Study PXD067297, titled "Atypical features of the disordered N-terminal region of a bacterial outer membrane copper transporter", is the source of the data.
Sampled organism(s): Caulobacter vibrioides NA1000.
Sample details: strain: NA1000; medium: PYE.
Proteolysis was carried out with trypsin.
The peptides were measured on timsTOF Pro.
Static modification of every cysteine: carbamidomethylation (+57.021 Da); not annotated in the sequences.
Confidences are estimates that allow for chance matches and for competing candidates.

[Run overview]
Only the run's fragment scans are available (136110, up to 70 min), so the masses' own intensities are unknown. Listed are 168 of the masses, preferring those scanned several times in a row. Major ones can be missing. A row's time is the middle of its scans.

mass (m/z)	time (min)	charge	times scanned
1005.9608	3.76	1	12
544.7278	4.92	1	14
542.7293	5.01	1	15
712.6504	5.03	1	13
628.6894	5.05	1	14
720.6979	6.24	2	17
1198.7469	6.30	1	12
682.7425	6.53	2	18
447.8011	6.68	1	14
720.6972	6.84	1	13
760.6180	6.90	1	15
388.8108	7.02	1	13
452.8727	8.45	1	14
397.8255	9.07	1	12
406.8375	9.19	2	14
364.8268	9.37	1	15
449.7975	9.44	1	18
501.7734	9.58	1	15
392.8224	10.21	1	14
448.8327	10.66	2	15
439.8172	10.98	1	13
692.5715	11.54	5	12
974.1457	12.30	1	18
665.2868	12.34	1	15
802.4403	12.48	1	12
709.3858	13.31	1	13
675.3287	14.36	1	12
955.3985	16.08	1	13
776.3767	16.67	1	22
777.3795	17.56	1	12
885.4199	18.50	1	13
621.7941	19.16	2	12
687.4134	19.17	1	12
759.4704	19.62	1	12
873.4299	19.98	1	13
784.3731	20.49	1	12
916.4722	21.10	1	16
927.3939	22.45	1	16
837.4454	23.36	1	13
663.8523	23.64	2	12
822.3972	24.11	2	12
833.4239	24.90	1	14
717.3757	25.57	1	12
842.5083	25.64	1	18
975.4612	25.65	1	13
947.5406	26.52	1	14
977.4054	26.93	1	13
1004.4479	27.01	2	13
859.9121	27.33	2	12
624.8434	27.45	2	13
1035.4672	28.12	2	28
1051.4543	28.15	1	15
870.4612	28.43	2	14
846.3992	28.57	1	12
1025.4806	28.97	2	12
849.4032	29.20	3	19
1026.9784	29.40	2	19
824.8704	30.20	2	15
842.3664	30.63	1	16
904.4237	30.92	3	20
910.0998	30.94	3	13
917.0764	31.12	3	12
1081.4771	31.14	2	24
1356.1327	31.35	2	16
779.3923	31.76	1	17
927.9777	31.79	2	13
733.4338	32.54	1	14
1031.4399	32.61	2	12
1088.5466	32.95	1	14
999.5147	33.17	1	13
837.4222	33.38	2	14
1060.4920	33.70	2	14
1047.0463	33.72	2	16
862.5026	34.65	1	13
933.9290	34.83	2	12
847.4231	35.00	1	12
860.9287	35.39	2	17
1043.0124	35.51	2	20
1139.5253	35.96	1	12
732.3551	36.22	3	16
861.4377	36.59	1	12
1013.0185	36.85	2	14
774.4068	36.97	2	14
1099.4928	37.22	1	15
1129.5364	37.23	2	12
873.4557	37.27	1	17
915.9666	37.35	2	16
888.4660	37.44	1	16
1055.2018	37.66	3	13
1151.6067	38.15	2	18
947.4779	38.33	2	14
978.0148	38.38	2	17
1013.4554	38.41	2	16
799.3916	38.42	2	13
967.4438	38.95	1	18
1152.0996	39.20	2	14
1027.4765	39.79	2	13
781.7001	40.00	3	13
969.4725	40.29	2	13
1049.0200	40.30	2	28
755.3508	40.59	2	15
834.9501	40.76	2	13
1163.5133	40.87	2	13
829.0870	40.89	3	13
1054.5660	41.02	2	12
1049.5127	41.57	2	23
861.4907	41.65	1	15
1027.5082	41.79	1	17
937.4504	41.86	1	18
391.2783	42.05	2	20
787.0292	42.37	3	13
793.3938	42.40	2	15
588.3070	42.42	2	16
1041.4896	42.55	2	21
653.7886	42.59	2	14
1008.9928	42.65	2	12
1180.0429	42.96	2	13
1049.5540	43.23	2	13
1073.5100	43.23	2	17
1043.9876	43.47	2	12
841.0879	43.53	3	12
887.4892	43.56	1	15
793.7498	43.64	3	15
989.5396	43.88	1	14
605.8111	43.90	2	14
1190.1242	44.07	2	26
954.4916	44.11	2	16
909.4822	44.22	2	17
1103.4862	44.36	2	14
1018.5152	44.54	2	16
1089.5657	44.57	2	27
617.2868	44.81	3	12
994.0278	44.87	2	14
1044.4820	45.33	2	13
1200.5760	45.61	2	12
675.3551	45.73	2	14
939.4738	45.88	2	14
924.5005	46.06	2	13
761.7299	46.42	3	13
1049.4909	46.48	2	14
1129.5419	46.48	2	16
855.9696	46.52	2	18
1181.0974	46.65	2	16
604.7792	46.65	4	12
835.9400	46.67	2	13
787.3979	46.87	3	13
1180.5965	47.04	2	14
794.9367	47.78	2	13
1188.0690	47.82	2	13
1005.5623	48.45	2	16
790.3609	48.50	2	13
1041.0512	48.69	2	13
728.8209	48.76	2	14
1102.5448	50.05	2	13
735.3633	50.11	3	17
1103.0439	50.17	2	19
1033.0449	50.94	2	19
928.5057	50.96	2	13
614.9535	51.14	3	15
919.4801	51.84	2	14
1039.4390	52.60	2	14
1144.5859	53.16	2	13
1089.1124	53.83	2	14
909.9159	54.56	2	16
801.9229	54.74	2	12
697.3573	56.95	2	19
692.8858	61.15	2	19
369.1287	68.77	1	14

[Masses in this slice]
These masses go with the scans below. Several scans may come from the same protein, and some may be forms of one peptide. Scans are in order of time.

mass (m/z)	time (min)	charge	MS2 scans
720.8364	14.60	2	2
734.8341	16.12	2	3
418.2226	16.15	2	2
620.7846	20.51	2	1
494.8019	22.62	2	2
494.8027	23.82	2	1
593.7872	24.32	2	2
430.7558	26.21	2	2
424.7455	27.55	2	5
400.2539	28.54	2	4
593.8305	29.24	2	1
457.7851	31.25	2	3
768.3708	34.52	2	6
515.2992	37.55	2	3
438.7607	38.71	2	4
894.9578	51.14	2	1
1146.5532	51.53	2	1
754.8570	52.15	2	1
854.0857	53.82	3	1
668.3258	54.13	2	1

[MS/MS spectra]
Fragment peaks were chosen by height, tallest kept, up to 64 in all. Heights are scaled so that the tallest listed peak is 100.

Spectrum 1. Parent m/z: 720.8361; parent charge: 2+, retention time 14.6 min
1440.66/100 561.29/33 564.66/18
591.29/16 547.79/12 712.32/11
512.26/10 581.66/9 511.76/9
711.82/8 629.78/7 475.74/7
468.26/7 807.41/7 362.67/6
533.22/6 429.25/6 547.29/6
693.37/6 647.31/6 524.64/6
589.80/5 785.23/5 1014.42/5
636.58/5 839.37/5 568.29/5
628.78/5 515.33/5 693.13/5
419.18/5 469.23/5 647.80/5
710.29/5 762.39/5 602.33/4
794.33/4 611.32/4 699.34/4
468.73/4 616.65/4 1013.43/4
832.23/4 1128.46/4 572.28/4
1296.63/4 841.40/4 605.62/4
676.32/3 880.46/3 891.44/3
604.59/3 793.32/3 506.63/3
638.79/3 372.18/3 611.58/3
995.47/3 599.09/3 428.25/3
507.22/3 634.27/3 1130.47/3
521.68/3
Candidate: ALKDAGHNTNVGDE, 0.99
Protein: Enolase (eno, B8GW68)
Labelled peaks: 419.18: y4, 533.22: y5, 634.27: y6, 1013.43: y10, 507.22: y10²⁺, 1128.46: y11, 628.78: y12²⁺, 428.25: b4, 693.37: b7, 807.41: b8, 511.76: b10²⁺, 561.29: b11²⁺, 589.80: b12²⁺, 647.31: b13²⁺, 676.32: y13-H2O²⁺, 891.44: b9-NH3, 638.79: b13-NH3²⁺, 712.32: precursor-NH3²⁺, 512.26: b10²⁺ M+1

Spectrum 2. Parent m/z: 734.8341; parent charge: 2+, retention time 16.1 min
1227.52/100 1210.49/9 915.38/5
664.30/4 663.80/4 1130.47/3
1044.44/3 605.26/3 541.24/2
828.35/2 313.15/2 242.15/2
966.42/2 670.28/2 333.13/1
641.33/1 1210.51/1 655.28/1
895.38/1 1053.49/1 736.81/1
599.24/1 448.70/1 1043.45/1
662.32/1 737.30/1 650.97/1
Candidate: AAVPSGASTGAHEANE, 0.99
Protein: Enolase (eno, B8GW68)
Labelled peaks: 599.24: y5, 670.28: y6, 828.35: y8, 915.38: y9, 1043.45: y11, 1130.47: y12, 1227.52: y13, 663.80: y14²⁺, 242.15: b3, 641.33: b8, 1210.49: y13-NH3, 605.26: y13-H2O²⁺, 655.28: y14-NH3²⁺, 664.30: y14²⁺ M+1

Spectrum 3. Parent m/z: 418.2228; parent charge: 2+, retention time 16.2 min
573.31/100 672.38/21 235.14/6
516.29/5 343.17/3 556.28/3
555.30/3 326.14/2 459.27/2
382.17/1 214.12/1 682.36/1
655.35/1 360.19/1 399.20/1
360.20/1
Candidate: YVGGVNAR, 0.99
Protein: Enolase (eno, B8GW68)
Labelled peaks: 360.20: y3, 459.27: y4, 516.29: y5, 573.31: y6, 672.38: y7, 343.17: y3-NH3, 556.28: y6-NH3, 655.35: y7-NH3, 235.14: a2, 214.12: internal VN

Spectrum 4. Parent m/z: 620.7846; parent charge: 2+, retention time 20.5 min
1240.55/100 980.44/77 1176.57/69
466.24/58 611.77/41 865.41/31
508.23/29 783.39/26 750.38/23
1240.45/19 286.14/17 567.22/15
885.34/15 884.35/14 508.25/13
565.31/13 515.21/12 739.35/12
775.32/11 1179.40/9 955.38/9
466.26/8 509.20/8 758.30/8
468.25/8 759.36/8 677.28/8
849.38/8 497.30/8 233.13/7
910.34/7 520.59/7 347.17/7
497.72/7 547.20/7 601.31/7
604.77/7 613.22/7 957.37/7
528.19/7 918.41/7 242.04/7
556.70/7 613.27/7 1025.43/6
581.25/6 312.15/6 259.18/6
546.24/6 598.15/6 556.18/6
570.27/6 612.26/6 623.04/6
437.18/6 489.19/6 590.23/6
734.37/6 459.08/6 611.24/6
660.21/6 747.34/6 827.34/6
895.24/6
Candidate: M(+15.99)LDDQGVYAGR, 0.99
Protein: Enolase (eno, B8GW68)
Labelled peaks: 466.24: y4, 565.31: y5, 750.38: y7, 865.41: y8, 980.44: y9, 775.32: b7, 312.15: b3-CH4SO, 612.26: b6-CH4SO, 758.30: b7-NH3, 233.13: a2, 611.77: precursor-H2O²⁺, 1240.55: precursor

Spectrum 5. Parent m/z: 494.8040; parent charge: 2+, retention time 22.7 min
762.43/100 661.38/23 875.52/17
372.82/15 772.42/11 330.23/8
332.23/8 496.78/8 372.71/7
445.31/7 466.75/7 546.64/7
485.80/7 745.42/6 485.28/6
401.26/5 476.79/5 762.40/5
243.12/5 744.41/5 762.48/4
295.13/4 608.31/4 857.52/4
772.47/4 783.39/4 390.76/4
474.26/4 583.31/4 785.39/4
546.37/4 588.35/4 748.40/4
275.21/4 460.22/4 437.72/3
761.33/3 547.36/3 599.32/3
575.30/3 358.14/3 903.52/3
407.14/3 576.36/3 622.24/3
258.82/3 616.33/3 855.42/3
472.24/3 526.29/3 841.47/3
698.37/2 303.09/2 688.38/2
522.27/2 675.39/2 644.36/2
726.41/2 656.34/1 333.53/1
Candidate: LLTDTLGKK, 0.99
Protein: Enolase (eno, B8GW68)
Labelled peaks: 275.21: y2, 332.23: y3, 445.31: y4, 546.37: y5, 661.38: y6, 762.43: y7, 875.52: y8, 644.36: y6-NH3, 372.71: y7-H2O²⁺, 485.80: precursor-H2O²⁺

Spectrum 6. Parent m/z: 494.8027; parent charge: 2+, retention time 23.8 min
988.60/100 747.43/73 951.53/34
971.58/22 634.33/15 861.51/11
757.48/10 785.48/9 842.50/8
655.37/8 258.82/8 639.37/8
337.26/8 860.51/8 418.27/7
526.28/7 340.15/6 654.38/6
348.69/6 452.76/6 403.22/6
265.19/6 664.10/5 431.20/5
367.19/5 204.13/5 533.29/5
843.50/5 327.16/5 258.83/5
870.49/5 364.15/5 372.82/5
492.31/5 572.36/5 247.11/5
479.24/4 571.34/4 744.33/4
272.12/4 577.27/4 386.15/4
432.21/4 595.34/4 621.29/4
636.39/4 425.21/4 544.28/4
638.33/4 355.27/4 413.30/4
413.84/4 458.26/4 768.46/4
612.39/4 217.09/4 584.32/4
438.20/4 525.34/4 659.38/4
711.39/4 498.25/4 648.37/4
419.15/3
Candidate: KLLTDTLGK, 0.99
Protein: Enolase (eno, B8GW68)
Labelled peaks: 204.13: y2, 418.27: y4, 533.29: y5, 634.33: y6, 747.43: y7, 860.51: y8, 355.27: b3, 571.34: b5, 785.48: b7, 842.50: b8, 843.50: y8-NH3, 337.26: b3-H2O, 654.38: b6-H2O, 655.37: b6-NH3, 768.46: b7-NH3, 757.48: a7, 988.60: precursor

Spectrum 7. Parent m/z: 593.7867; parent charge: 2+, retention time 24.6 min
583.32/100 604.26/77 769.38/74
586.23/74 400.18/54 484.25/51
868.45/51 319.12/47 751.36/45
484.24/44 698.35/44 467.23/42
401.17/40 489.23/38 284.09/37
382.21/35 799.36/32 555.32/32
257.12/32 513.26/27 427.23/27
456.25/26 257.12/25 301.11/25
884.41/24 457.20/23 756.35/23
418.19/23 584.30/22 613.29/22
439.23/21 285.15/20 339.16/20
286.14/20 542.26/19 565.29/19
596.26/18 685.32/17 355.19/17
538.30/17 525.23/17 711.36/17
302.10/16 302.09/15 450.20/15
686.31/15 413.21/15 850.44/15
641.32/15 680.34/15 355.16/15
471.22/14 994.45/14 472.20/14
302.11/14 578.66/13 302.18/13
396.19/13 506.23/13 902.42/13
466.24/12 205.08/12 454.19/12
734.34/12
Candidate: GVQQAVDAVNGE, 0.99
Protein: Enolase (eno, B8GW68)
Labelled peaks: 319.12: y3, 418.19: y4, 489.23: y5, 604.26: y6, 902.42: y9, 285.15: b3, 413.21: b4, 484.25: b5, 583.32: b6, 698.35: b7, 769.38: b8, 868.45: b9, 301.11: y3-H2O, 302.10: y3-NH3, 400.18: y4-H2O, 401.17: y4-NH3, 471.22: y5-H2O, 472.20: y5-NH3, 685.32: y7-H2O, 686.31: y7-NH3, 756.35: y8-H2O, 884.41: y9-H2O, 396.19: b4-NH3, 466.24: b5-H2O, 467.23: b5-NH3, 680.34: b7-H2O, 850.44: b9-H2O, 555.32: a6, 257.12: internal QQ, 286.14: internal AVD, 427.23: internal VQQA

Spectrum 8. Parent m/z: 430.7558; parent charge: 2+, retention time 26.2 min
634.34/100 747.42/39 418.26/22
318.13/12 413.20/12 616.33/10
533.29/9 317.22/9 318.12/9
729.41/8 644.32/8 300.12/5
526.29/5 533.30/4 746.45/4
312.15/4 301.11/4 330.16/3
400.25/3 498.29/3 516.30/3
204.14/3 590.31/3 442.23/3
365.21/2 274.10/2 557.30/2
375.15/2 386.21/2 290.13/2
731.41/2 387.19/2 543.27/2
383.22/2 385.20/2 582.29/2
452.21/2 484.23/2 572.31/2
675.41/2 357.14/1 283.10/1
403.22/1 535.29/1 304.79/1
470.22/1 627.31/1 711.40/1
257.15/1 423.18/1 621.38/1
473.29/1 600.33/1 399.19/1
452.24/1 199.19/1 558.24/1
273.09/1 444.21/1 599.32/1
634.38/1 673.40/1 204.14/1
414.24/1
Compared with scan 6, the neutral mass is about 128.09 Da lighter. Recurring here: scan 6's y2, y4, y5, y6 and y7.
Candidate: LLTDTLGK, 0.99
Protein: Enolase (eno, B8GW68)
Labelled peaks: 204.14: y2, 317.22: y3, 418.26: y4, 533.29: y5, 634.34: y6, 747.42: y7, 400.25: y4-H2O, 616.33: y6-H2O, 729.41: y7-H2O, 365.21: y7-H2O²⁺, 526.29: b5-H2O, 300.12: internal TDT-H2O, 312.15: internal LTD-H2O, 318.13: internal TDT, 330.16: internal LTD

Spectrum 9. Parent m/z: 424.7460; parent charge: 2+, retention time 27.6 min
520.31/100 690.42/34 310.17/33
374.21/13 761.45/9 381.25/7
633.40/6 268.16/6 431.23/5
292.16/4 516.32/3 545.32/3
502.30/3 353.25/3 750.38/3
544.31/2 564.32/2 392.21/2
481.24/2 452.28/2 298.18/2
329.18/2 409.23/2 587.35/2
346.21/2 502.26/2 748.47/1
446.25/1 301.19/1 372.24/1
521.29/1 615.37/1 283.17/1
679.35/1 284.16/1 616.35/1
Candidate: SAGLPLYK, 0.99
Protein: Enolase (eno, B8GW68)
Labelled peaks: 310.17: y2, 520.31: y4, 633.40: y5, 690.42: y6, 761.45: y7, 329.18: b4, 292.16: y2-H2O, 301.19: a4, 268.16: internal GLP, 374.21: internal PLY, 381.25: internal GLPL

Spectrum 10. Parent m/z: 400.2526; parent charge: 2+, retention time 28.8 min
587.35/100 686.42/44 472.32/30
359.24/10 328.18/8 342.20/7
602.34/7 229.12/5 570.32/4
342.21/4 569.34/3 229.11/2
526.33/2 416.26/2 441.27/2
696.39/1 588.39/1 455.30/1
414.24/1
Candidate: IVDIIAR, 0.99
Protein: Enolase (eno, B8GW68)
Labelled peaks: 359.24: y3, 472.32: y4, 587.35: y5, 686.42: y6, 328.18: b3, 441.27: b4, 342.21: y3-NH3, 455.30: y4-NH3, 569.34: y5-H2O, 570.32: y5-NH3, 342.20: internal DII

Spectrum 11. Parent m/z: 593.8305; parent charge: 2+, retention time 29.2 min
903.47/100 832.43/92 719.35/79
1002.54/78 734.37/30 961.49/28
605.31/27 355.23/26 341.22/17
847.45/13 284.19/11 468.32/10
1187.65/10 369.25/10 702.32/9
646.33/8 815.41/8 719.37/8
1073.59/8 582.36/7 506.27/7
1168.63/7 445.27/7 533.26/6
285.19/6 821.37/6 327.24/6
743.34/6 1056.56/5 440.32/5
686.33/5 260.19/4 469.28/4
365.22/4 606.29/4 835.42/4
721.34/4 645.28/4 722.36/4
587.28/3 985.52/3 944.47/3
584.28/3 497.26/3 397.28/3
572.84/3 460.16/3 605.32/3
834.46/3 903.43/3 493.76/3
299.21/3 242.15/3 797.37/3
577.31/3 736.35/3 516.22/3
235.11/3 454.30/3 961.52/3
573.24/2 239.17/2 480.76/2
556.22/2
Candidate: LAVALNCGQIK, 0.99
Protein: Enolase (eno, B8GW68)
Labelled peaks: 445.27: y4, 605.31: y5, 719.35: y6, 832.43: y7, 903.47: y8, 1002.54: y9, 1073.59: y10, 284.19: b3, 355.23: b4, 468.32: b5, 582.36: b6, 702.32: y6-NH3, 815.41: y7-NH3, 985.52: y9-NH3, 1056.56: y10-NH3, 327.24: a4, 440.32: a5, 242.15: internal QI, 460.16: internal NCGQ

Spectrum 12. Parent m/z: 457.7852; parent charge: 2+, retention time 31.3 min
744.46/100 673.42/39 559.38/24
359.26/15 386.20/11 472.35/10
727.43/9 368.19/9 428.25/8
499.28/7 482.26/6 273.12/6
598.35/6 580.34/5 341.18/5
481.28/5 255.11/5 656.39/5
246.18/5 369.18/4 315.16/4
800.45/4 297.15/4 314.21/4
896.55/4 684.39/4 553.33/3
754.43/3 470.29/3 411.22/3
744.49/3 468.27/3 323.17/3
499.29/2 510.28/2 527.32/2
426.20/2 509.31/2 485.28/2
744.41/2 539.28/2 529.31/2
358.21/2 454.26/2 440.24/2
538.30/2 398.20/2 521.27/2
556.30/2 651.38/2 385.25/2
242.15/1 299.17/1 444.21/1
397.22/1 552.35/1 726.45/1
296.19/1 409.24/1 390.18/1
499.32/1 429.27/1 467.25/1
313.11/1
Candidate: GLANSILVK, 0.99
Protein: Enolase (eno, B8GW68)
Labelled peaks: 246.18: y2, 359.26: y3, 472.35: y4, 559.38: y5, 673.42: y6, 744.46: y7, 429.27: y8²⁺, 242.15: b3, 556.30: b6, 656.39: y6-NH3, 726.45: y7-H2O, 727.43: y7-NH3, 426.20: b5-NH3, 538.30: b6-H2O, 539.28: b6-NH3, 651.38: b7-H2O, 255.11: internal ANS-H2O, 273.12: internal ANS, 297.15: internal NSI-H2O, 299.17: internal LAN, 314.21: internal SIL, 315.16: internal NSI, 386.20: internal LANS, 428.25: internal NSIL

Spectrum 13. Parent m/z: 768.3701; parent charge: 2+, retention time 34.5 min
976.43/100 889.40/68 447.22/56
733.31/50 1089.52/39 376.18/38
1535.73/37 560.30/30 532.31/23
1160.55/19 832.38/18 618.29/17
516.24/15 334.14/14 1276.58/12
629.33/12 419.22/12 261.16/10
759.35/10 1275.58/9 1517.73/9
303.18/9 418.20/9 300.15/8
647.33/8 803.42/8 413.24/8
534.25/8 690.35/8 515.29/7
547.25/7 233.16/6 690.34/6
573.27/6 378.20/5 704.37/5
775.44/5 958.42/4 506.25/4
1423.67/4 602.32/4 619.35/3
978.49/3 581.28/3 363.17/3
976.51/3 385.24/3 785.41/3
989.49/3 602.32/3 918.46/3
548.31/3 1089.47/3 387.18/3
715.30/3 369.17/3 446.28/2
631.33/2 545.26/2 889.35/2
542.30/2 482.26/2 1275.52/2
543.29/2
Candidate: IFDALSGVDAEDQR, 0.99
Protein: Enolase (eno, B8GW68)
Labelled peaks: 303.18: y2, 418.20: y3, 547.25: y4, 618.29: y5, 733.31: y6, 832.38: y7, 889.40: y8, 976.43: y9, 1089.52: y10, 545.26: y10²⁺, 1160.55: y11, 1275.58: y12, 261.16: b2, 376.18: b3, 447.22: b4, 560.30: b5, 647.33: b6, 704.37: b7, 803.42: b8, 918.46: b9, 989.49: b10, 715.30: y6-H2O, 958.42: y9-H2O, 542.30: b5-H2O, 629.33: b6-H2O, 785.41: b8-H2O, 233.16: a2, 532.31: a5, 619.35: a6, 775.44: a8, 759.35: precursor-H2O²⁺, 1535.73: precursor, 300.15: internal DAL, 334.14: internal FDA, 1276.58: y12 M+1

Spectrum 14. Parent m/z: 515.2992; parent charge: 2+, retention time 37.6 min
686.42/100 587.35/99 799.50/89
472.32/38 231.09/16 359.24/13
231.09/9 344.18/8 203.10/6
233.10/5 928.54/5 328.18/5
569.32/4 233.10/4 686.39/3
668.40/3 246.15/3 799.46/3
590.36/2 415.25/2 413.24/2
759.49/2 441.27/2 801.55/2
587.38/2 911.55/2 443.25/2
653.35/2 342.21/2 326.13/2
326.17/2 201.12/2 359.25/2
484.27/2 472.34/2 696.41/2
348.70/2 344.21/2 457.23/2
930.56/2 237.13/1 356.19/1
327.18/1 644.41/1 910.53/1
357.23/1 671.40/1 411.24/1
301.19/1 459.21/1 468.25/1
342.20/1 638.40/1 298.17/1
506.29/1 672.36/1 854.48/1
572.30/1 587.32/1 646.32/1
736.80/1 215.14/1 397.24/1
Compared with scan 10, this peptide measures about 230.09 Da heavier. Shared peaks include that scan's y3, y4, y5 and y6.
Candidate: TEIVDIIAR, 0.99
Protein: Enolase (eno, B8GW68)
Labelled peaks: 246.15: y2, 359.24: y3, 472.32: y4, 587.35: y5, 686.42: y6, 799.50: y7, 928.54: y8, 231.09: b2, 344.18: b3, 443.25: b4, 342.21: y3-NH3, 668.40: y6-H2O, 910.53: y8-H2O, 326.17: b3-H2O, 653.35: b6-H2O, 203.10: a2, 415.25: a4, 506.29: precursor-H2O²⁺, 328.18: internal IVD, 413.24: internal DIIA, 441.27: internal IVDI, 457.23: internal EIVD

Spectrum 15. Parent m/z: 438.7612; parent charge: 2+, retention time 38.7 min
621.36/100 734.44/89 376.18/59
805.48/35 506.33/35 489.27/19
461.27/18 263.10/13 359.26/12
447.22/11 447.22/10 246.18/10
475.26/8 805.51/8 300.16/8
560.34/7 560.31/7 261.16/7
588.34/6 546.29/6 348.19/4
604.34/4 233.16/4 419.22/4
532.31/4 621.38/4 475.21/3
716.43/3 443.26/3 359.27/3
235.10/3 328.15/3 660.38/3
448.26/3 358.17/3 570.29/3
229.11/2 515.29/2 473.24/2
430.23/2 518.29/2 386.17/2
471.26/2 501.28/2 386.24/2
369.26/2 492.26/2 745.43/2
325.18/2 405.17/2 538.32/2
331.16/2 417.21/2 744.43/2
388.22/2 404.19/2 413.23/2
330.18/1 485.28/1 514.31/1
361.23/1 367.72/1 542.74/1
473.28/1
Candidate: AALDFIVK, 0.99
Protein: Enolase (eno, B8GW68)
Labelled peaks: 246.18: y2, 359.26: y3, 506.33: y4, 621.36: y5, 734.44: y6, 367.72: y6²⁺, 805.48: y7, 604.34: y5-NH3, 716.43: y6-H2O, 235.10: internal DF-CO, 263.10: internal DF, 300.16: internal ALD, 376.18: internal LDF, 447.22: internal ALDF, 489.27: internal LDFI

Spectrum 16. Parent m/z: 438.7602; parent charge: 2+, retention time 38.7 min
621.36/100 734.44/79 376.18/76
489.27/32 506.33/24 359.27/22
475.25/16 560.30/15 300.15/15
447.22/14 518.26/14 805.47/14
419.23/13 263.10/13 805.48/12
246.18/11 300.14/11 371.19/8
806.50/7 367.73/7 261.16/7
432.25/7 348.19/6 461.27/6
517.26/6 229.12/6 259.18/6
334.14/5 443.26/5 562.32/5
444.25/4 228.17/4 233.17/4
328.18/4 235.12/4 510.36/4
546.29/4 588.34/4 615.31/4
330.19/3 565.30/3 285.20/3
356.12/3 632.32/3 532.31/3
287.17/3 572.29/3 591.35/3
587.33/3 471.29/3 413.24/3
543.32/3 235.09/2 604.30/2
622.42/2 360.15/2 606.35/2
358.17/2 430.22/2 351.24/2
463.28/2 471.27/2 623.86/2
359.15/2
Same precursor as scan 15 and at about the same time. The peaks in common include scan 15's y2, y3, y4, y5, y6, y6²⁺ and y7.
Candidate: AALDFIVK, 0.99
Protein: Enolase (eno, B8GW68)
Labelled peaks: 246.18: y2, 359.27: y3, 506.33: y4, 621.36: y5, 734.44: y6, 367.73: y6²⁺, 805.48: y7, 371.19: b4, 518.26: b5, 228.17: a3, 229.12: internal LD, 263.10: internal DF, 376.18: internal LDF, 447.22: internal ALDF, 489.27: internal LDFI

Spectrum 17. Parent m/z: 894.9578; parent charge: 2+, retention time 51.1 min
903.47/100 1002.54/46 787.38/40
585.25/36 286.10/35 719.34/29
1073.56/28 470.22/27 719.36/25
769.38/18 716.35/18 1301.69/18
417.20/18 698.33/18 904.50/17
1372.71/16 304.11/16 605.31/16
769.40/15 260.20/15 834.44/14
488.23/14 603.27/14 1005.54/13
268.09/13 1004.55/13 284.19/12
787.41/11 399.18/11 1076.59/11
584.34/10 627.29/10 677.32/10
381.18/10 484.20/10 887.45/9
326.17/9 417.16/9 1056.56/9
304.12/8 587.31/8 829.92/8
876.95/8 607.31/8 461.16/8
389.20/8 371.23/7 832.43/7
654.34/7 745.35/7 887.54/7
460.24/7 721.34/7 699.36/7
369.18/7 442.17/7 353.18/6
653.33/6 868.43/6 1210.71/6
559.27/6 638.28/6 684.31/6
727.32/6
Against scan 11, this peptide measures about 602.25 Da heavier. Recurring here: scan 11's y5, y6, y7, y8, y9 and y10.
Candidate: DSTIADLAVALNCGQIK, 0.99
Protein: Enolase (eno, B8GW68)
Labelled peaks: 260.20: y2, 605.31: y5, 719.34: y6, 832.43: y7, 903.47: y8, 1002.54: y9, 1073.56: y10, 1301.69: y12, 1372.71: y13, 304.11: b3, 417.20: b4, 488.23: b5, 603.27: b6, 716.35: b7, 787.38: b8, 371.23: y3-NH3, 1056.56: y10-NH3, 286.10: b3-H2O, 399.18: b4-H2O, 470.22: b5-H2O, 585.25: b6-H2O, 698.33: b7-H2O, 769.38: b8-H2O, 868.43: b9-H2O, 389.20: a4, 460.24: a5

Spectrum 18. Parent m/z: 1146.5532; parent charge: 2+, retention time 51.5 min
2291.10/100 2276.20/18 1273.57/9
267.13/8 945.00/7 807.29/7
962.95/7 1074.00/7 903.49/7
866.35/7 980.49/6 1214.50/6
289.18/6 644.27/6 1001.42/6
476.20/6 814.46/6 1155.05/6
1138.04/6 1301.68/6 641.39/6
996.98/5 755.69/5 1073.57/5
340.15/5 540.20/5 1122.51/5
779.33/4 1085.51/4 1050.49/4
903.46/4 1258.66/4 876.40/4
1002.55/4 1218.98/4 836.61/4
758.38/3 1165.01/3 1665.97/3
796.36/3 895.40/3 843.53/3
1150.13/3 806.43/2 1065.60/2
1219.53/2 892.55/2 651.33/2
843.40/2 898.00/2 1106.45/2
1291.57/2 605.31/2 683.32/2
Relative to scan 17, the neutral mass is about 503.19 Da heavier. The peaks in common include scan 17's y5, y8, y9, y10 and y12. Shifted by that mass: scan 17's b3 to 807.29 (b8 here), b6 to 1106.45 (b11 here), b7 to 1219.53 (b12 here).
Candidate: SGETEDSTIADLAVALNCGQIK, 0.90
Protein: Enolase (eno, B8GW68)
Labelled peaks: 605.31: y5, 903.46: y8, 1002.55: y9, 1073.57: y10, 1301.68: y12, 807.29: b8, 1106.45: b11, 1219.53: b12, 1138.04: precursor-NH3²⁺

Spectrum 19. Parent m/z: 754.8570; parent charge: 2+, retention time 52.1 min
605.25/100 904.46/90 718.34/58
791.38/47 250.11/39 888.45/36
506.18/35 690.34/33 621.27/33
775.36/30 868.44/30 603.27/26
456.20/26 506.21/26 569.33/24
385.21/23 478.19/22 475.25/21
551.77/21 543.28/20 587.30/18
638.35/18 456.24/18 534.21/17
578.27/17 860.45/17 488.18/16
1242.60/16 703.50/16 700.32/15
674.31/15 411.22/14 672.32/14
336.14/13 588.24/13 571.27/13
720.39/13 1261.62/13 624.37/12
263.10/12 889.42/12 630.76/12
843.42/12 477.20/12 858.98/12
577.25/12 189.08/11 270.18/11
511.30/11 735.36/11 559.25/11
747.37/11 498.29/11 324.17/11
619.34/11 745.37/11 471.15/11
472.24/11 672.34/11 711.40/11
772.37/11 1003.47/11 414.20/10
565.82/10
Candidate: AGDDFVLGLDVASTE, 0.99
Protein: Enolase (eno, B8GW68)
Labelled peaks: 336.14: y3, 621.27: y6, 791.38: y8, 904.46: y9, 506.18: b5, 605.25: b6, 718.34: b7, 775.36: b8, 888.45: b9, 1003.47: b10, 603.27: y6-H2O, 488.18: b5-H2O, 700.32: b7-H2O, 1242.60: b13-H2O, 478.19: a5, 690.34: a7, 747.37: a8, 860.45: a9, 263.10: internal DF, 270.18: internal VLG, 475.25: internal DFVL

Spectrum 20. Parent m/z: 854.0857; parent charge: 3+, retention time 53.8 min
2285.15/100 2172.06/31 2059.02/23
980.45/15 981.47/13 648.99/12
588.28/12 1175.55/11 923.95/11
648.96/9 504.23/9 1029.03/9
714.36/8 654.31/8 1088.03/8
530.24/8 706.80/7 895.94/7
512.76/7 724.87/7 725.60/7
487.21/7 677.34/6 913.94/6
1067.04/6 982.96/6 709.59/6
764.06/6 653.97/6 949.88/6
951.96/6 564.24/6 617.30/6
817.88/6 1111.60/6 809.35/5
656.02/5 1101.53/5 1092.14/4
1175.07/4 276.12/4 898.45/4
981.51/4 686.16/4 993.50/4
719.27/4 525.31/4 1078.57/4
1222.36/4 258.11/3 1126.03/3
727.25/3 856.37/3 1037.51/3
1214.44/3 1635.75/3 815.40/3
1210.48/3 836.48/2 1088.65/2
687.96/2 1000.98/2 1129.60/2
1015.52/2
Candidate: VLPTPMMNIINGGAHADNPIDIQE, 0.80
Protein: Enolase (eno, B8GW68), if the peptide is right
Labelled peaks: 276.12: y2, 504.23: y4, 617.30: y5, 714.36: y6, 895.94: y17²⁺, 1126.03: y21²⁺, 923.95: b18²⁺, 1029.03: b20²⁺, 2172.06: b21, 2285.15: b22, 258.11: y2-H2O, 487.21: y4-NH3

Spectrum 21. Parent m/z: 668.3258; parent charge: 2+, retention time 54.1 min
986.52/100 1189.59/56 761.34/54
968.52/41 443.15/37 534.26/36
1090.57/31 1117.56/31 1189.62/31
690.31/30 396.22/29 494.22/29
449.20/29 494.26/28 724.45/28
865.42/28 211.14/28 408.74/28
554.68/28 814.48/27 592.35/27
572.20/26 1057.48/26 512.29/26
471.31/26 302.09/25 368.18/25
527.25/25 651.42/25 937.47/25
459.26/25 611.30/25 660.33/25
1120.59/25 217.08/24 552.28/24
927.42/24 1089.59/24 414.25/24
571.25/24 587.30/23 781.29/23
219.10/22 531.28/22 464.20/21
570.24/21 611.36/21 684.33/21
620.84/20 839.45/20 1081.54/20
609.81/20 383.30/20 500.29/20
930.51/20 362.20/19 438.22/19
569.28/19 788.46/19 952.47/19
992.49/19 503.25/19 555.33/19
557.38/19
Candidate: FPILTIEDGMAE, 0.35
Protein: Enolase (eno, B8GW68), if the peptide is right
Labelled peaks: 219.10: y2, 814.48: b7, 986.52: b9, 1117.56: b10, 968.52: b9-H2O

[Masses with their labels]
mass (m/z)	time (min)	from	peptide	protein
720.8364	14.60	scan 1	ALKDAGHNTNVGDE	eno
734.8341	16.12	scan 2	AAVPSGASTGAHEANE	eno
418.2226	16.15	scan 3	YVGGVNAR	eno
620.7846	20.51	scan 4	M(+15.99)LDDQGVYAGR	eno
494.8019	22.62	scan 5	LLTDTLGKK	eno
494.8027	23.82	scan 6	KLLTDTLGK	eno
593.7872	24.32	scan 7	GVQQAVDAVNGE	eno
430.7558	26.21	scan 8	LLTDTLGK	eno
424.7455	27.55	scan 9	SAGLPLYK	eno
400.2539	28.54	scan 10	IVDIIAR	eno
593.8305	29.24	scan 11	LAVALNCGQIK	eno
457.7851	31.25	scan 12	GLANSILVK	eno
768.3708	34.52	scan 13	IFDALSGVDAEDQR	eno
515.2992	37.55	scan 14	TEIVDIIAR	eno
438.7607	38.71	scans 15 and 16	AALDFIVK	eno
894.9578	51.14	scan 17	DSTIADLAVALNCGQIK	eno
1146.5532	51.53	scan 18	SGETEDSTIADLAVALNCGQIK	eno
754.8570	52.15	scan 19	AGDDFVLGLDVASTE	eno
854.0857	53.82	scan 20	VLPTPMMNIINGGAHADNPIDIQE (uncertain)	eno, if the peptide is right
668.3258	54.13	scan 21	FPILTIEDGMAE (only a guess)	eno, if the peptide is right

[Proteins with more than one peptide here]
- Scans 1, 2, 3, 4, 5, 6, 7, 8, 9, 10, 11, 12, 13, 14, 15, 16, 17, 18 and 19: 18 peptides of Enolase (eno, B8GW68). These scans cover residues 2-10, 35-50, 63-88, 125-140, 192-205, 217-224, 233-247, 297-306, 329-337, 367-388 and 410-420 of its 426 residues. Scans 20 and 21 may belong here too.